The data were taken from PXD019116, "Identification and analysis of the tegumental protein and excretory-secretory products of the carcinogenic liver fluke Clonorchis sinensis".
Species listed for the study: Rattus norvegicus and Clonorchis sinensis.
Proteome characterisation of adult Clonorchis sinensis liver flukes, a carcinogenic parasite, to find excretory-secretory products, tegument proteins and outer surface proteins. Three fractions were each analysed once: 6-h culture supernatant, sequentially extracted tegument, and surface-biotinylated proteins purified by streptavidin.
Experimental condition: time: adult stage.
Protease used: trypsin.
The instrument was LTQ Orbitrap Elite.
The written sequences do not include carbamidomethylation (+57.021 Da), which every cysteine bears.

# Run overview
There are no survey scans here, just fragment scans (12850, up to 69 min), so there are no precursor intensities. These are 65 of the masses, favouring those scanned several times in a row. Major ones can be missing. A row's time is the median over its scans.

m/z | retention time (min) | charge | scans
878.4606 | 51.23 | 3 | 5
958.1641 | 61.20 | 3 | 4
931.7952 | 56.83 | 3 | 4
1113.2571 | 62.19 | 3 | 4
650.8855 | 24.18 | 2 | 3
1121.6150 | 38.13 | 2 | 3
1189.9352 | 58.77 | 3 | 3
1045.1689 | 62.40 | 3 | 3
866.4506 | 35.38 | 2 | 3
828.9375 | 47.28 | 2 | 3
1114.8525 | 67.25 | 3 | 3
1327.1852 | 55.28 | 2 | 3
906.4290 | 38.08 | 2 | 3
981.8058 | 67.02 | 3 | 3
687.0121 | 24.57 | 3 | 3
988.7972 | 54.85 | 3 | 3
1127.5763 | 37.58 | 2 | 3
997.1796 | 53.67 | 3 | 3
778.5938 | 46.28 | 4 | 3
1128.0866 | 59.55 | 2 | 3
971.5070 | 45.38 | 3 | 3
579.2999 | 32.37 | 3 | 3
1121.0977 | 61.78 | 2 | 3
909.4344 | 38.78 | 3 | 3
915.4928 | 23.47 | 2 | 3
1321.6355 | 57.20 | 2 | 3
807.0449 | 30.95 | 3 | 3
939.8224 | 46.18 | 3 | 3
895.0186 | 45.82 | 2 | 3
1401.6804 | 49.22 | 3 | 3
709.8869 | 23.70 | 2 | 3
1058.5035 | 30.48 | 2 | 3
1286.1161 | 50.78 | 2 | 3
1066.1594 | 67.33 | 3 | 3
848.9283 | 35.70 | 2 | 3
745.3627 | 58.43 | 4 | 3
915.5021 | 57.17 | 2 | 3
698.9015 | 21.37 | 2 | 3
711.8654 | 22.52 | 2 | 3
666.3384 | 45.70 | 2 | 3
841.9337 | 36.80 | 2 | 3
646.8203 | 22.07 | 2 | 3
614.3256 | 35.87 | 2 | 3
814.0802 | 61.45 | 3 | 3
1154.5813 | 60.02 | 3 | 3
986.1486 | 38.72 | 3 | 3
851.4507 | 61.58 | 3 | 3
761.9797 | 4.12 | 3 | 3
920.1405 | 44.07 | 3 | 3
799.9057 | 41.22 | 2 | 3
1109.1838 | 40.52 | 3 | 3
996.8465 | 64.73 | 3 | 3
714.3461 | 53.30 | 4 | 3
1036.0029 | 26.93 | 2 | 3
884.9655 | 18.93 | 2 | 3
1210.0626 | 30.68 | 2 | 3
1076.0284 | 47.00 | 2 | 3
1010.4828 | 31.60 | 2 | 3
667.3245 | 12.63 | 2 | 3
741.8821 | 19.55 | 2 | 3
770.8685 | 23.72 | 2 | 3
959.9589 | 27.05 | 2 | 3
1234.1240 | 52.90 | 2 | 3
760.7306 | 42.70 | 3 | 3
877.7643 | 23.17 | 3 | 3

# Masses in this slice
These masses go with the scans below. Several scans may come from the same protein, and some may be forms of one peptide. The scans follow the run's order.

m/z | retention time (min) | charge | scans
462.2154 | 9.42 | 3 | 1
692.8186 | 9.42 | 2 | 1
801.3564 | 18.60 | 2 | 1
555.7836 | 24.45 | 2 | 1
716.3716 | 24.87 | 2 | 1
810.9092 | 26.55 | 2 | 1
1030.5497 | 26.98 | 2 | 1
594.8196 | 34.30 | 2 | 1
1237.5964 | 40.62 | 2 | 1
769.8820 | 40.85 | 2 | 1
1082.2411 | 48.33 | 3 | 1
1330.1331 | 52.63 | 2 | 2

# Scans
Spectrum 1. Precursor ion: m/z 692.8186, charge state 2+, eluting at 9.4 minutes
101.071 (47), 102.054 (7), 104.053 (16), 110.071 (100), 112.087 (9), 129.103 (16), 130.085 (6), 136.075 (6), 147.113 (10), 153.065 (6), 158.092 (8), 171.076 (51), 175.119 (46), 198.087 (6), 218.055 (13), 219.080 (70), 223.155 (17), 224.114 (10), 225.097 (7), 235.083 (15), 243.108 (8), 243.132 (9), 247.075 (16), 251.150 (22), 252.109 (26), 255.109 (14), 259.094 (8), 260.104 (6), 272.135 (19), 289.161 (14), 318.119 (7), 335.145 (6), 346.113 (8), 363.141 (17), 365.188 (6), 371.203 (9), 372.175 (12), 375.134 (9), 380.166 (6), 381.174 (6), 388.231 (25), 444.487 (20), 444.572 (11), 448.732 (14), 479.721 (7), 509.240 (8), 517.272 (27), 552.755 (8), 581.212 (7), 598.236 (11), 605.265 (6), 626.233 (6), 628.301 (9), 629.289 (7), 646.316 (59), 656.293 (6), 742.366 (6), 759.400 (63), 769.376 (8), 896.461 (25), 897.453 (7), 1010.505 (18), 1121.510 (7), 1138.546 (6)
Top candidate: DMQNHLEEVNR (confident, 99%)
Protein: Radixin (CSKR_104566, A0A3R7FK89)
Peak labels:
101.071 47 immonium Q
102.054 7 immonium E
104.053 16 immonium M
110.071 100 immonium H
112.087 9 immonium R-NH3
129.103 16 unknown
130.085 6 unknown
136.075 6 unknown
147.113 10 unknown
153.065 6 unknown
158.092 8 y1-NH3
171.076 51 unknown
175.119 46 y1
198.087 6 unknown
218.055 13 unknown
219.080 70 a2
223.155 17 internal HL-CO
224.114 10 internal NH-CO
225.097 7 unknown
235.083 15 unknown
243.108 8 internal QN
243.132 9 internal LE
247.075 16 b2
251.150 22 internal HL
252.109 26 internal NH
255.109 14 unknown
259.094 8 internal EE
260.104 6 internal MQ
272.135 19 y2-NH3
289.161 14 y2
318.119 7 unknown
335.145 6 unknown
346.113 8 unknown
363.141 17 unknown
365.188 6 unknown
371.203 9 y3-NH3
372.175 12 internal LEE
375.134 9 b3
380.166 6 internal QNH
381.174 6 unknown
388.231 25 y3
444.487 20 unknown
444.572 11 unknown
448.732 14 y7(2+)
479.721 7 unknown
509.240 8 unknown
517.272 27 y4
552.755 8 unknown
581.212 7 unknown
598.236 11 unknown
605.265 6 unknown
626.233 6 b5
628.301 9 y5-H2O
629.289 7 y5-NH3
646.316 59 y5
656.293 6 unknown
742.366 6 y6-NH3
759.400 63 y6
769.376 8 unknown
896.461 25 y7
897.453 7 unknown
1010.505 18 y8
1121.510 7 unknown
1138.546 6 unknown

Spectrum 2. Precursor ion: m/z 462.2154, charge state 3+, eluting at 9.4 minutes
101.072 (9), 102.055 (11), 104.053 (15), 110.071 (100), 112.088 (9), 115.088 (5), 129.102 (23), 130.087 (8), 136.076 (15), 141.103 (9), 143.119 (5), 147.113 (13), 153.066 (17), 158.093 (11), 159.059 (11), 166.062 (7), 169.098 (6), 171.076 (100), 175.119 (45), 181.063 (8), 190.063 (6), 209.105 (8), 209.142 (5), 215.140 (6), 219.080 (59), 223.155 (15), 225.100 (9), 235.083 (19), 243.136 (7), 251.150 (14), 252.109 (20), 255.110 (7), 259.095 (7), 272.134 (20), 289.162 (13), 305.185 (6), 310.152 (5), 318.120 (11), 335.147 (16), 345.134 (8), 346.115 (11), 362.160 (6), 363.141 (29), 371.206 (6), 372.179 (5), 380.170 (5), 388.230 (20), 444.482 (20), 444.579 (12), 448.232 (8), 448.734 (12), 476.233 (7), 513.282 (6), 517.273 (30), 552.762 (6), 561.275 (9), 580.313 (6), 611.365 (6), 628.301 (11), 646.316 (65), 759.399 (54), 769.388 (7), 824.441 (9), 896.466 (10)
Same neutral mass as scan 1, in a different charge state and at about the same time. The peaks in common include scan 1's y1, y2, y3, y4, y5, y6, y7 and y7(2+).
Top candidate: DMQNHLEEVNR (confident, 99%)
Protein: Radixin (CSKR_104566, A0A3R7FK89)
Peak labels:
101.072 9 immonium Q
102.055 11 immonium E
104.053 15 immonium M
110.071 100 immonium H
112.088 9 immonium R-NH3
115.088 5 unknown
129.102 23 unknown
130.087 8 unknown
136.076 15 unknown
141.103 9 unknown
143.119 5 unknown
147.113 13 unknown
153.066 17 unknown
158.093 11 y1-NH3
159.059 11 unknown
166.062 7 unknown
169.098 6 unknown
171.076 100 unknown
175.119 45 y1
181.063 8 unknown
190.063 6 unknown
209.105 8 unknown
209.142 5 unknown
215.140 6 internal LE-CO
219.080 59 a2
223.155 15 internal HL-CO
225.100 9 unknown
235.083 19 unknown
243.136 7 internal LE
251.150 14 internal HL
252.109 20 internal NH
255.110 7 unknown
259.095 7 internal EE
272.134 20 y2-NH3
289.162 13 y2
305.185 6 unknown
310.152 5 unknown
318.120 11 unknown
335.147 16 unknown
345.134 8 unknown
346.115 11 unknown
362.160 6 unknown
363.141 29 unknown
371.206 6 y3-NH3
372.179 5 internal LEE
380.170 5 internal QNH
388.230 20 y3
444.482 20 unknown
444.579 12 unknown
448.232 8 unknown
448.734 12 y7(2+)
476.233 7 unknown
513.282 6 unknown
517.273 30 y4
552.762 6 unknown
561.275 9 y9-NH3(2+)
580.313 6 unknown
611.365 6 unknown
628.301 11 y5-H2O
646.316 65 y5
759.399 54 y6
769.388 7 unknown
824.441 9 unknown
896.466 10 y7

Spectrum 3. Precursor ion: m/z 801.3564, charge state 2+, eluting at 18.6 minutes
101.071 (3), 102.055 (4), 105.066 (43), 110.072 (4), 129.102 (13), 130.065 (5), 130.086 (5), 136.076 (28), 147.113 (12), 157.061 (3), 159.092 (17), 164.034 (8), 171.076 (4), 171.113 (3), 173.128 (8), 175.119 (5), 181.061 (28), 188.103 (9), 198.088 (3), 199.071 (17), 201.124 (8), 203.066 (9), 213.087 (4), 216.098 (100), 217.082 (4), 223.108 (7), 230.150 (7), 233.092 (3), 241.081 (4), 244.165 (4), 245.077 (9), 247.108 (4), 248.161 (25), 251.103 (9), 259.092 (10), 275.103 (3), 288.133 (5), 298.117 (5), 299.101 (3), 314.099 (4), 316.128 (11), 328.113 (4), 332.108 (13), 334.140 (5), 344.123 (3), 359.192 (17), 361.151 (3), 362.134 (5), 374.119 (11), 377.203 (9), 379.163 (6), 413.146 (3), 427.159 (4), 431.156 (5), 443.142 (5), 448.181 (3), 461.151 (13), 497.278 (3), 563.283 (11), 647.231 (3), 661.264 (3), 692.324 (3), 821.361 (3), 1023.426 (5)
Top candidate: SQYSLSDEEWETK (confident, 99%)
Protein: Radixin (CSKR_104566, A0A3R7FK89)
Peak labels:
101.071 3 immonium Q
102.055 4 immonium E
105.066 43 unknown
110.072 4 unknown
129.102 13 y1-H2O
130.065 5 unknown
130.086 5 y1-NH3
136.076 28 immonium Y
147.113 12 y1
157.061 3 unknown
159.092 17 immonium W
164.034 8 unknown
171.076 4 unknown
171.113 3 unknown
173.128 8 internal SL-CO
175.119 5 unknown
181.061 28 unknown
188.103 9 a2
198.088 3 b2-H2O
199.071 17 b2-NH3
201.124 8 internal SL
203.066 9 internal SD
213.087 4 unknown
216.098 100 b2
217.082 4 internal DE-CO
223.108 7 internal YS-CO
230.150 7 y2-H2O
233.092 3 internal YS-H2O
241.081 4 internal EE-H2O
244.165 4 unknown
245.077 9 internal DE
247.108 4 unknown
248.161 25 y2
251.103 9 internal YS
259.092 10 internal EE
275.103 3 unknown
288.133 5 internal EW-CO
298.117 5 internal EW-H2O
299.101 3 unknown
314.099 4 internal SDE-H2O
316.128 11 internal EW
328.113 4 unknown
332.108 13 internal SDE
334.140 5 unknown
344.123 3 unknown
359.192 17 y3-H2O
361.151 3 b3-H2O
362.134 5 b3-NH3
374.119 11 internal DEE
377.203 9 y3
379.163 6 b3
413.146 3 unknown
427.159 4 unknown
431.156 5 unknown
443.142 5 unknown
448.181 3 b4-H2O
461.151 13 internal SDEE
497.278 3 unknown
563.283 11 y4
647.231 3 unknown
661.264 3 unknown
692.324 3 y5
821.361 3 y6
1023.426 5 y8

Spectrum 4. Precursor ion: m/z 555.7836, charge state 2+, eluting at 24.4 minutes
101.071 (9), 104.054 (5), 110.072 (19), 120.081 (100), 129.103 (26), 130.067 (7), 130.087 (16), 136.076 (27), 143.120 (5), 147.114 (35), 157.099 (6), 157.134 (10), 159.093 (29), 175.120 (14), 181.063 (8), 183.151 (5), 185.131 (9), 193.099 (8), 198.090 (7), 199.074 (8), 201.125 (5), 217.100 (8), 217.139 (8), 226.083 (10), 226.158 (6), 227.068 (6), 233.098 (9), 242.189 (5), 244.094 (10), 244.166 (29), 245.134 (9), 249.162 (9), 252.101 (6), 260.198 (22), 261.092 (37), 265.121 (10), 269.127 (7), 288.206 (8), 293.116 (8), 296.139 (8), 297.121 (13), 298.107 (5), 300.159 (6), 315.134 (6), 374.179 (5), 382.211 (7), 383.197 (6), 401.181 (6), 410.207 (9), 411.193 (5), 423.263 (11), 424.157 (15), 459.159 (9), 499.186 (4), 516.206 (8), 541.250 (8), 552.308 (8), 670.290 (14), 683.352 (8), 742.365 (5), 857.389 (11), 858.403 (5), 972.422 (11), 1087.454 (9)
Top candidate: QDAIMEYLK (confident, 99%)
Protein: Radixin (CSKR_104566, A0A3R7FK89)
Peak labels:
101.071 9 a1
104.054 5 immonium M
110.072 19 unknown
120.081 100 unknown
129.103 26 y1-H2O
130.067 7 unknown
130.087 16 y1-NH3
136.076 27 immonium Y
143.120 5 unknown
147.114 35 y1
157.099 6 unknown
157.134 10 unknown
159.093 29 unknown
175.120 14 unknown
181.063 8 unknown
183.151 5 unknown
185.131 9 unknown
193.099 8 unknown
198.090 7 unknown
199.074 8 unknown
201.125 5 unknown
217.100 8 unknown
217.139 8 unknown
226.083 10 b2-H2O
226.158 6 unknown
227.068 6 b2-NH3
233.098 9 unknown
242.189 5 y2-H2O
244.094 10 b2
244.166 29 unknown
245.134 9 unknown
249.162 9 unknown
252.101 6 unknown
260.198 22 y2
261.092 37 unknown
265.121 10 unknown
269.127 7 unknown
288.206 8 unknown
293.116 8 unknown
296.139 8 unknown
297.121 13 b3-H2O
298.107 5 b3-NH3
300.159 6 internal DAI
315.134 6 b3
374.179 5 internal IME
382.211 7 unknown
383.197 6 unknown
401.181 6 unknown
410.207 9 b4-H2O
411.193 5 b4-NH3
423.263 11 y3
424.157 15 internal MEY
459.159 9 unknown
499.186 4 unknown
516.206 8 unknown
541.250 8 b5-H2O
552.308 8 y4
670.290 14 b6-H2O
683.352 8 y5
742.365 5 unknown
857.389 11 unknown
858.403 5 unknown
972.422 11 unknown
1087.454 9 unknown

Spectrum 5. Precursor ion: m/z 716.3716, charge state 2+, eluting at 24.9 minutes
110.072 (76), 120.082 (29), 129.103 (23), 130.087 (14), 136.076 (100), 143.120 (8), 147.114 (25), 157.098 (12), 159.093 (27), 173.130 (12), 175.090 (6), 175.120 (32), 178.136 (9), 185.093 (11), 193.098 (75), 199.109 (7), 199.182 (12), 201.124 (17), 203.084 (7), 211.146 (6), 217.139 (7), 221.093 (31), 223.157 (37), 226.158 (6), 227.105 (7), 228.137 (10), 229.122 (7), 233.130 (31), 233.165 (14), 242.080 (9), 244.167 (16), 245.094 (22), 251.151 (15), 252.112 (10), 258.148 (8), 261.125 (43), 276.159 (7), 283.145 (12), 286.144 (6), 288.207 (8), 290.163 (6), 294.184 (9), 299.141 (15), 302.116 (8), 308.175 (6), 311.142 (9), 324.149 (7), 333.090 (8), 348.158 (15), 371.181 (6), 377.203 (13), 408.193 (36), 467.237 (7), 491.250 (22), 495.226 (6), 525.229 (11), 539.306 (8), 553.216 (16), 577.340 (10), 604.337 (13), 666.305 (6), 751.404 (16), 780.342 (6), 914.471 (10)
Top candidate: GYISPYFINTEK (confident, 99%)
Protein: Chaperonin GroEL (CLF_111420, G7YUU9)
Peak labels:
110.072 76 unknown
120.082 29 immonium F
129.103 23 y1-H2O
130.087 14 y1-NH3
136.076 100 immonium Y
143.120 8 unknown
147.114 25 y1
157.098 12 unknown
159.093 27 unknown
173.130 12 unknown
175.090 6 unknown
175.120 32 unknown
178.136 9 unknown
185.093 11 unknown
193.098 75 a2
199.109 7 unknown
199.182 12 unknown
201.124 17 unknown
203.084 7 b2-H2O
211.146 6 unknown
217.139 7 unknown
221.093 31 b2
223.157 37 unknown
226.158 6 unknown
227.105 7 unknown
228.137 10 unknown
229.122 7 unknown
233.130 31 unknown
233.165 14 unknown
242.080 9 unknown
244.167 16 unknown
245.094 22 unknown
251.151 15 unknown
252.112 10 unknown
258.148 8 y2-H2O
261.125 43 unknown
276.159 7 y2
283.145 12 unknown
286.144 6 unknown
288.207 8 unknown
290.163 6 unknown
294.184 9 unknown
299.141 15 unknown
302.116 8 unknown
308.175 6 unknown
311.142 9 unknown
324.149 7 unknown
333.090 8 unknown
348.158 15 internal SPY
371.181 6 unknown
377.203 13 y3
408.193 36 internal PYF
467.237 7 unknown
491.250 22 y4
495.226 6 internal SPYF
525.229 11 unknown
539.306 8 unknown
553.216 16 unknown
577.340 10 unknown
604.337 13 y5
666.305 6 unknown
751.404 16 y6
780.342 6 unknown
914.471 10 y7

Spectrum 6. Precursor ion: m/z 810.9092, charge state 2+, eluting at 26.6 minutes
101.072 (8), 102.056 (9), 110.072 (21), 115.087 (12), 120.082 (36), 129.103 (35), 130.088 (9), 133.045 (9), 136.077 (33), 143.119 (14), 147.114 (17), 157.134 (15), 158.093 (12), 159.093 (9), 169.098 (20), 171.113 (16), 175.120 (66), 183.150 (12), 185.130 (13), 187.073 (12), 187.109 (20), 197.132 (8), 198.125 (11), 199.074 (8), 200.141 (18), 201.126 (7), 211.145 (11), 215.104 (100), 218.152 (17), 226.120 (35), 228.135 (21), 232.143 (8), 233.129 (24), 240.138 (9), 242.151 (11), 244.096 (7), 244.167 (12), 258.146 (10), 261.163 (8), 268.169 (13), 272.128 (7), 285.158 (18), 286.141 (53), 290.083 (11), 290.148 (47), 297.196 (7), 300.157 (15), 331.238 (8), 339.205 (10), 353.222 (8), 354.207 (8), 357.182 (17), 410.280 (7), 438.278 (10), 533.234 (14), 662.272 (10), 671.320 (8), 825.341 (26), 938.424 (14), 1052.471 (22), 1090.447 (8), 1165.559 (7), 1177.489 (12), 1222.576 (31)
Top candidate: VDALGLNIYEQDDR (confident, 99%)
Protein: Radixin (CSKR_104566, A0A3R7FK89)
Peak labels:
101.072 8 immonium Q
102.056 9 immonium E
110.072 21 unknown
115.087 12 unknown
120.082 36 unknown
129.103 35 unknown
130.088 9 unknown
133.045 9 unknown
136.077 33 immonium Y
143.119 14 internal LG-CO
147.114 17 unknown
157.134 15 internal AL-CO
158.093 12 y1-NH3
159.093 9 unknown
169.098 20 unknown
171.113 16 internal LG
175.120 66 y1
183.150 12 unknown
185.130 13 internal AL
187.073 12 internal DA
187.109 20 a2
197.132 8 unknown
198.125 11 unknown
199.074 8 unknown
200.141 18 internal LN-CO
201.126 7 unknown
211.145 11 unknown
215.104 100 b2
218.152 17 unknown
226.120 35 unknown
228.135 21 internal LN
232.143 8 unknown
233.129 24 unknown
240.138 9 unknown
242.151 11 internal ALG
244.096 7 internal QD
244.167 12 unknown
258.146 10 a3
261.163 8 unknown
268.169 13 unknown
272.128 7 unknown
285.158 18 internal GLN
286.141 53 b3
290.083 11 unknown
290.148 47 y2
297.196 7 unknown
300.157 15 internal DAL
331.238 8 unknown
339.205 10 unknown
353.222 8 unknown
354.207 8 unknown
357.182 17 internal DALG
410.280 7 unknown
438.278 10 unknown
533.234 14 y4
662.272 10 y5
671.320 8 unknown
825.341 26 y6
938.424 14 y7
1052.471 22 y8
1090.447 8 unknown
1165.559 7 y9
1177.489 12 unknown
1222.576 31 y10

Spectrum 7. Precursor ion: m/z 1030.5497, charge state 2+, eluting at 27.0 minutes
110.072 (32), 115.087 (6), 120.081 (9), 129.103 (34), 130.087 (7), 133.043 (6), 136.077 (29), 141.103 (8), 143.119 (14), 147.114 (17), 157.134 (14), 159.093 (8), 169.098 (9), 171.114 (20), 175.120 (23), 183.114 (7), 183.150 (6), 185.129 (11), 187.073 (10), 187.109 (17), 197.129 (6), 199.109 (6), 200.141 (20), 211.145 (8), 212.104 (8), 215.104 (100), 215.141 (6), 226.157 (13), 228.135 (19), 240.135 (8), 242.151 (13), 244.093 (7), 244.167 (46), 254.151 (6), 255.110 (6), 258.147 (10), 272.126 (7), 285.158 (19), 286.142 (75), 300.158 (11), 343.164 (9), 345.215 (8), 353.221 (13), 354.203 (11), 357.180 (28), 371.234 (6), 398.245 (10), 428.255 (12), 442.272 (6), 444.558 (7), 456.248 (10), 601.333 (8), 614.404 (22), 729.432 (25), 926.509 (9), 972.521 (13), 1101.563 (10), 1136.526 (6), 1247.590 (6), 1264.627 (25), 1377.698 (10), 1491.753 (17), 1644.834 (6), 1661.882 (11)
Against scan 6, this peptide measures about 439.28 Da heavier. Shared peaks include scan 6's b2 and b3. Shifted by that mass: scan 6's y1 to 614.404 (y5 here), y2 to 729.432 (y6 here), y4 to 972.521 (y8 here), y5 to 1101.563 (y9 here), y6 to 1264.627 (y10 here).
Top candidate: VDALGLNIYEQDDRLTPK (confident, 99%)
Protein: Radixin (CSKR_104566, A0A3R7FK89)
Peak labels:
110.072 32 unknown
115.087 6 unknown
120.081 9 unknown
129.103 34 y1-H2O
130.087 7 y1-NH3
133.043 6 unknown
136.077 29 immonium Y
141.103 8 unknown
143.119 14 internal LG-CO
147.114 17 y1
157.134 14 internal AL-CO
159.093 8 unknown
169.098 9 unknown
171.114 20 internal LG
175.120 23 unknown
183.114 7 unknown
183.150 6 unknown
185.129 11 internal AL
187.073 10 internal DA
187.109 17 a2
197.129 6 internal LT-H2O
199.109 6 internal TP
200.141 20 internal LN-CO
211.145 8 unknown
212.104 8 unknown
215.104 100 b2
215.141 6 internal LT
226.157 13 y2-H2O
228.135 19 internal LN
240.135 8 unknown
242.151 13 internal ALG
244.093 7 internal QD
244.167 46 y2
254.151 6 unknown
255.110 6 unknown
258.147 10 a3
272.126 7 unknown
285.158 19 internal GLN
286.142 75 b3
300.158 11 internal DAL
343.164 9 unknown
345.215 8 y3
353.221 13 unknown
354.203 11 unknown
357.180 28 internal DALG
371.234 6 unknown
398.245 10 internal LGLN
428.255 12 a5
442.272 6 unknown
444.558 7 unknown
456.248 10 b5
601.333 8 unknown
614.404 22 y5
729.432 25 y6
926.509 9 unknown
972.521 13 y8
1101.563 10 y9
1136.526 6 unknown
1247.590 6 y10-NH3
1264.627 25 y10
1377.698 10 y11
1491.753 17 y12
1644.834 6 y14-NH3
1661.882 11 unknown

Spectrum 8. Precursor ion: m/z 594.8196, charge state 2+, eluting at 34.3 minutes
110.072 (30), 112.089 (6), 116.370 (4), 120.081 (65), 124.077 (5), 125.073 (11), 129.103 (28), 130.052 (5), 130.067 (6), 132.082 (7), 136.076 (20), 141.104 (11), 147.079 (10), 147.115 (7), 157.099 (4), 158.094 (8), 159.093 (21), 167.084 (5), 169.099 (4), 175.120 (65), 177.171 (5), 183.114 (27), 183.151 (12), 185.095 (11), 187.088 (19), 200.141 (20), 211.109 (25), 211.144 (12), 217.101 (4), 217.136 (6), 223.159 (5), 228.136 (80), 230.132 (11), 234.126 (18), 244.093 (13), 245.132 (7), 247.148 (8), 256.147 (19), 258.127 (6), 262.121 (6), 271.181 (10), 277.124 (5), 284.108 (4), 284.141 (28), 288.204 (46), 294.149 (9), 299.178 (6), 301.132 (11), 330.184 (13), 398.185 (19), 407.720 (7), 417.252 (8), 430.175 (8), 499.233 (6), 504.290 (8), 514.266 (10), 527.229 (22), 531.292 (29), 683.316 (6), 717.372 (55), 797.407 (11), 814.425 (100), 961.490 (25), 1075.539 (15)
Top candidate: INFPWNEIR (confident, 99%)
Protein: Radixin (CSKR_104566, A0A3R7FK89)
Peak labels:
110.072 30 unknown
112.089 6 immonium R-NH3
116.370 4 unknown
120.081 65 immonium F
124.077 5 unknown
125.073 11 unknown
129.103 28 unknown
130.052 5 unknown
130.067 6 unknown
132.082 7 unknown
136.076 20 unknown
141.104 11 unknown
147.079 10 unknown
147.115 7 unknown
157.099 4 unknown
158.094 8 y1-NH3
159.093 21 immonium W
167.084 5 unknown
169.099 4 unknown
175.120 65 y1
177.171 5 unknown
183.114 27 unknown
183.151 12 unknown
185.095 11 unknown
187.088 19 unknown
200.141 20 a2
211.109 25 b2-NH3
211.144 12 unknown
217.101 4 unknown
217.136 6 internal FP-CO
223.159 5 unknown
228.136 80 b2
230.132 11 unknown
234.126 18 internal NF-CO
244.093 13 internal NE
245.132 7 internal FP
247.148 8 unknown
256.147 19 internal PW-CO
258.127 6 unknown
262.121 6 internal NF
271.181 10 y2-NH3
277.124 5 unknown
284.108 4 unknown
284.141 28 internal PW
288.204 46 y2
294.149 9 unknown
299.178 6 unknown
301.132 11 internal WN
330.184 13 unknown
398.185 19 internal PWN
407.720 7 y6(2+)
417.252 8 y3
430.175 8 internal WNE
499.233 6 unknown
504.290 8 unknown
514.266 10 y4-NH3
527.229 22 internal PWNE
531.292 29 y4
683.316 6 unknown
717.372 55 y5
797.407 11 unknown
814.425 100 y6
961.490 25 y7
1075.539 15 y8

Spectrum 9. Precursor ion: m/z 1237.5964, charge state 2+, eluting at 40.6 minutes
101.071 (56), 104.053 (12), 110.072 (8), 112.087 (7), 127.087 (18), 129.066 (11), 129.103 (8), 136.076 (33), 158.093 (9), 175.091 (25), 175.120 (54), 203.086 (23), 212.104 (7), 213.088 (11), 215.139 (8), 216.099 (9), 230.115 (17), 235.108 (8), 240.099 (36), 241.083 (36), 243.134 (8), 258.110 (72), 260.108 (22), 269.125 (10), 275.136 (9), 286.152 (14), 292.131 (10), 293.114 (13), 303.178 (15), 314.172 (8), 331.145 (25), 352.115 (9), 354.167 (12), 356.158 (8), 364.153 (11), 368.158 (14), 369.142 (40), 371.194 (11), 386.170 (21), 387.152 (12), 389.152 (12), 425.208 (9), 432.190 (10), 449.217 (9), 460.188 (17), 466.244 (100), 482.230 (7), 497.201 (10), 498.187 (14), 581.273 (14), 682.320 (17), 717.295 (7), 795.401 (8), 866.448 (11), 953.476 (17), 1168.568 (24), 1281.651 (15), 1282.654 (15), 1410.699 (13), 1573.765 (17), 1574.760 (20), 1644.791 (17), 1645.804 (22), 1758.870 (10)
Top candidate: AMQEQELAYEISQSALTDYQR (confident, 99%)
Protein: Radixin (CSKR_104566, A0A3R7FK89)
Peak labels:
101.071 56 immonium Q
104.053 12 immonium M
110.072 8 unknown
112.087 7 immonium R-NH3
127.087 18 unknown
129.066 11 unknown
129.103 8 unknown
136.076 33 immonium Y
158.093 9 y1-NH3
175.091 25 a2
175.120 54 y1
203.086 23 b2
212.104 7 unknown
213.088 11 unknown
215.139 8 internal LT
216.099 9 internal SQ
230.115 17 internal QE-CO
235.108 8 internal AY
240.099 36 internal QE-H2O
241.083 36 unknown
243.134 8 internal EL
258.110 72 internal QE
260.108 22 internal MQ
269.125 10 unknown
275.136 9 unknown
286.152 14 y2-NH3
292.131 10 internal YQ
293.114 13 internal YE
303.178 15 y2
314.172 8 internal ELA
331.145 25 b3
352.115 9 unknown
354.167 12 unknown
356.158 8 unknown
364.153 11 internal AYE
368.158 14 internal QEQ-H2O
369.142 40 internal EQE-H2O
371.194 11 internal QEL
386.170 21 internal QEQ
387.152 12 internal EQE
389.152 12 internal MQE
425.208 9 unknown
432.190 10 a4
449.217 9 y3-NH3
460.188 17 b4
466.244 100 y3
482.230 7 unknown
497.201 10 unknown
498.187 14 unknown
581.273 14 y4
682.320 17 y5
717.295 7 b6
795.401 8 y6
866.448 11 y7
953.476 17 y8
1168.568 24 y10
1281.651 15 y11
1282.654 15 y11+i
1410.699 13 y12
1573.765 17 y13
1574.760 20 y13+i
1644.791 17 y14
1645.804 22 y14+i
1758.870 10 unknown

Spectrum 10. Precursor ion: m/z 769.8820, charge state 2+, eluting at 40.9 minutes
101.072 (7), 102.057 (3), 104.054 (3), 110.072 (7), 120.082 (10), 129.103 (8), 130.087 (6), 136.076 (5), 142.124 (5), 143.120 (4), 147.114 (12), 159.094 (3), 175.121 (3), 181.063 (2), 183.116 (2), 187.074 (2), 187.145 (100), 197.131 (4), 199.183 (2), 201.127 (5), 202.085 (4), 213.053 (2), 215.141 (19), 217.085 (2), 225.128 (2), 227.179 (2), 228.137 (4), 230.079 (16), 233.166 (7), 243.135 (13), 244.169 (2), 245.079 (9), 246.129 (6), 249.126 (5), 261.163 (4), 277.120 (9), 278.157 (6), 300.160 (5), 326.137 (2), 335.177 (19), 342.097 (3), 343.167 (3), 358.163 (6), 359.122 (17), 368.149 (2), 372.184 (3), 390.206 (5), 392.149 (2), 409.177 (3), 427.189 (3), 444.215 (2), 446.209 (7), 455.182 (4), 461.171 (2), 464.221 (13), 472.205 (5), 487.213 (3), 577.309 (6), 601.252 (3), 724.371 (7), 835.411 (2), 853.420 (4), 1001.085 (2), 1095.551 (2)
Top candidate: TLNDELEFIEGMK (confident, 99%)
Protein: Chaperonin GroEL (CLF_111420, G7YUU9)
Peak labels:
101.072 7 unknown
102.057 3 immonium E
104.054 3 immonium M
110.072 7 unknown
120.082 10 immonium F
129.103 8 y1-H2O
130.087 6 y1-NH3
136.076 5 unknown
142.124 5 unknown
143.120 4 unknown
147.114 12 y1
159.094 3 unknown
175.121 3 unknown
181.063 2 unknown
183.116 2 unknown
187.074 2 internal EG
187.145 100 a2
197.131 4 b2-H2O
199.183 2 unknown
201.127 5 unknown
202.085 4 internal ND-CO
213.053 2 unknown
215.141 19 b2
217.085 2 internal DE-CO
225.128 2 unknown
227.179 2 unknown
228.137 4 internal LN
230.079 16 internal ND
233.166 7 internal FI-CO
243.135 13 internal EL
244.169 2 unknown
245.079 9 internal DE
246.129 6 unknown
249.126 5 internal EF-CO
261.163 4 internal FI
277.120 9 internal EF
278.157 6 y2
300.160 5 internal IEG
326.137 2 unknown
335.177 19 y3
342.097 3 unknown
343.167 3 unknown
358.163 6 internal DEL
359.122 17 internal NDE
368.149 2 unknown
372.184 3 unknown
390.206 5 internal LEF
392.149 2 unknown
409.177 3 unknown
427.189 3 b4-NH3
444.215 2 b4
446.209 7 y4-H2O
455.182 4 unknown
461.171 2 unknown
464.221 13 y4
472.205 5 internal LNDE
487.213 3 unknown
577.309 6 y5
601.252 3 unknown
724.371 7 y6
835.411 2 y7-H2O
853.420 4 y7
1001.085 2 unknown
1095.551 2 y9

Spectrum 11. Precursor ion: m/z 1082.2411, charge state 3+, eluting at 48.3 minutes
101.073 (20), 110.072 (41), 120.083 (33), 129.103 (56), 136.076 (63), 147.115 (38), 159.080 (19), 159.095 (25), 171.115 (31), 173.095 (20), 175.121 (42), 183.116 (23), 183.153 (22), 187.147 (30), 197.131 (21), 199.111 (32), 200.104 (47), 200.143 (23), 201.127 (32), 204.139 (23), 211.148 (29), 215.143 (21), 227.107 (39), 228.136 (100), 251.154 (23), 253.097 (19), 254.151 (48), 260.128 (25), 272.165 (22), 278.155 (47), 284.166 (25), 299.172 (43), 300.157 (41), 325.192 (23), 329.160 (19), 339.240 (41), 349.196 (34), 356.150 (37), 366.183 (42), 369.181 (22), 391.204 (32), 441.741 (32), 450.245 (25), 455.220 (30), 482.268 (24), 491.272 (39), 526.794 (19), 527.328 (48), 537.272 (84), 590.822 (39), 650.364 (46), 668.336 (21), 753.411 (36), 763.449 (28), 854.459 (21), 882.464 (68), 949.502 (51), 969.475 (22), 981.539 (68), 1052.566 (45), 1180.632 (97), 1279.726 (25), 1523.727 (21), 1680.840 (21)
Top candidate: KPISTPEEVAQVATISANGDSSIGELISTAMK (confident, 99%)
Protein: Chaperonin GroEL (CLF_111420, G7YUU9)
Peak labels:
101.073 20 immonium Q
110.072 41 unknown
120.083 33 unknown
129.103 56 y1-H2O
136.076 63 unknown
147.115 38 y1
159.080 19 unknown
159.095 25 unknown
171.115 31 unknown
173.095 20 unknown
175.121 42 unknown
183.116 23 unknown
183.153 22 unknown
187.147 30 unknown
197.131 21 unknown
199.111 32 unknown
200.104 47 unknown
200.143 23 unknown
201.127 32 unknown
204.139 23 unknown
211.148 29 unknown
215.143 21 unknown
227.107 39 unknown
228.136 100 unknown
251.154 23 unknown
253.097 19 unknown
254.151 48 internal VAT-H2O
260.128 25 internal STA
272.165 22 internal VAT
278.155 47 y2
284.166 25 unknown
299.172 43 unknown
300.157 41 unknown
325.192 23 unknown
329.160 19 unknown
339.240 41 b3
349.196 34 y3
356.150 37 internal PEE
366.183 42 unknown
369.181 22 unknown
391.204 32 unknown
441.741 32 b8(2+)
450.245 25 y4
455.220 30 internal PEEV
482.268 24 b9-H2O(2+)
491.272 39 b9(2+)
526.794 19 b10(2+)
527.328 48 b5
537.272 84 y5
590.822 39 b11(2+)
650.364 46 y6
668.336 21 unknown
753.411 36 b7
763.449 28 y7
854.459 21 unknown
882.464 68 b8
949.502 51 y9
969.475 22 unknown
981.539 68 b9
1052.566 45 b10
1180.632 97 b11
1279.726 25 b12
1523.727 21 unknown
1680.840 21 y17

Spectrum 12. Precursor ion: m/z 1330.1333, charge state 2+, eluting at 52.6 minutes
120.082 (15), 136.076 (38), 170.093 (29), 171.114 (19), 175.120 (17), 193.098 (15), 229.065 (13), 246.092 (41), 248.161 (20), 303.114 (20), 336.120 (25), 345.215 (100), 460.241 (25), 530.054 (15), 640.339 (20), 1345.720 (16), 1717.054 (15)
Top candidate: NMGYDALNDTYVDMLEAGIIDPTK (possible, 60%)
Protein: Chaperonin GroEL (CLF_111420, G7YUU9), if the peptide is right
Peak labels:
120.082 15 unknown
136.076 38 immonium Y
170.093 29 unknown
171.114 19 internal GI
175.120 17 unknown
193.098 15 unknown
229.065 13 b2-NH3
246.092 41 b2
248.161 20 y2
303.114 20 b3
336.120 25 internal GYD
345.215 100 y3
460.241 25 y4
530.054 15 unknown
640.339 20 unknown
1345.720 16 unknown
1717.054 15 unknown

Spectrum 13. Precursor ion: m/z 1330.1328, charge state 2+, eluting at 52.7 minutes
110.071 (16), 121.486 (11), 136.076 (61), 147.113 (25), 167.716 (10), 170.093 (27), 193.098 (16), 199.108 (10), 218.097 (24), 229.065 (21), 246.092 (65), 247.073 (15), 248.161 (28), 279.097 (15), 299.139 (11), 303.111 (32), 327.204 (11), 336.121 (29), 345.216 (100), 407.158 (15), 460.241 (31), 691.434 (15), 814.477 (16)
Top candidate: NMGYDALNDTYVDMLEAGIIDPTK (probable, 90%)
Protein: Chaperonin GroEL (CLF_111420, G7YUU9)
Peak labels:
110.071 16 unknown
121.486 11 unknown
136.076 61 immonium Y
147.113 25 y1
167.716 10 unknown
170.093 27 unknown
193.098 16 unknown
199.108 10 internal PT
218.097 24 a2
229.065 21 b2-NH3
246.092 65 b2
247.073 15 internal DM
248.161 28 y2
279.097 15 internal YD
299.139 11 unknown
303.111 32 b3
327.204 11 y3-H2O
336.121 29 internal GYD
345.216 100 y3
407.158 15 internal GYDA
460.241 31 y4
691.434 15 unknown
814.477 16 y8

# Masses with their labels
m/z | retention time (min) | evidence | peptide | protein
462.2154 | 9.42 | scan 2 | DMQNHLEEVNR | Radixin (A0A3R7FK89)
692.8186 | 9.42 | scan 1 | DMQNHLEEVNR | Radixin (A0A3R7FK89)
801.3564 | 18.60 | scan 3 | SQYSLSDEEWETK | Radixin (A0A3R7FK89)
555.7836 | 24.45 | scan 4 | QDAIMEYLK | Radixin (A0A3R7FK89)
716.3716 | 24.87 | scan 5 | GYISPYFINTEK | Chaperonin GroEL (G7YUU9)
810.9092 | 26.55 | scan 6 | VDALGLNIYEQDDR | Radixin (A0A3R7FK89)
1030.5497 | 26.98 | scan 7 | VDALGLNIYEQDDRLTPK | Radixin (A0A3R7FK89)
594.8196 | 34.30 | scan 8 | INFPWNEIR | Radixin (A0A3R7FK89)
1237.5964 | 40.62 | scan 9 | AMQEQELAYEISQSALTDYQR | Radixin (A0A3R7FK89)
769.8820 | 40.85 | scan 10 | TLNDELEFIEGMK | Chaperonin GroEL (G7YUU9)
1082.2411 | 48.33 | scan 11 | KPISTPEEVAQVATISANGDSSIGELISTAMK | Chaperonin GroEL (G7YUU9)
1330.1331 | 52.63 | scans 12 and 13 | NMGYDALNDTYVDMLEAGIIDPTK | Chaperonin GroEL (G7YUU9)

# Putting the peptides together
- Scans 1, 2, 3, 4, 6, 7, 8 and 9: 7 peptides of Radixin (CSKR_104566, A0A3R7FK89). These scans cover residues 25-37, 51-59, 86-112, 242-262 and 283-293 of its 443 residues.
- Scans 5, 10, 11 and 13: 4 peptides of Chaperonin GroEL (CLF_111420, G7YUU9). These scans cover residues 572-603, 618-630, 634-645 and 912-935 of its 1066 residues. Scan 12 may belong here too.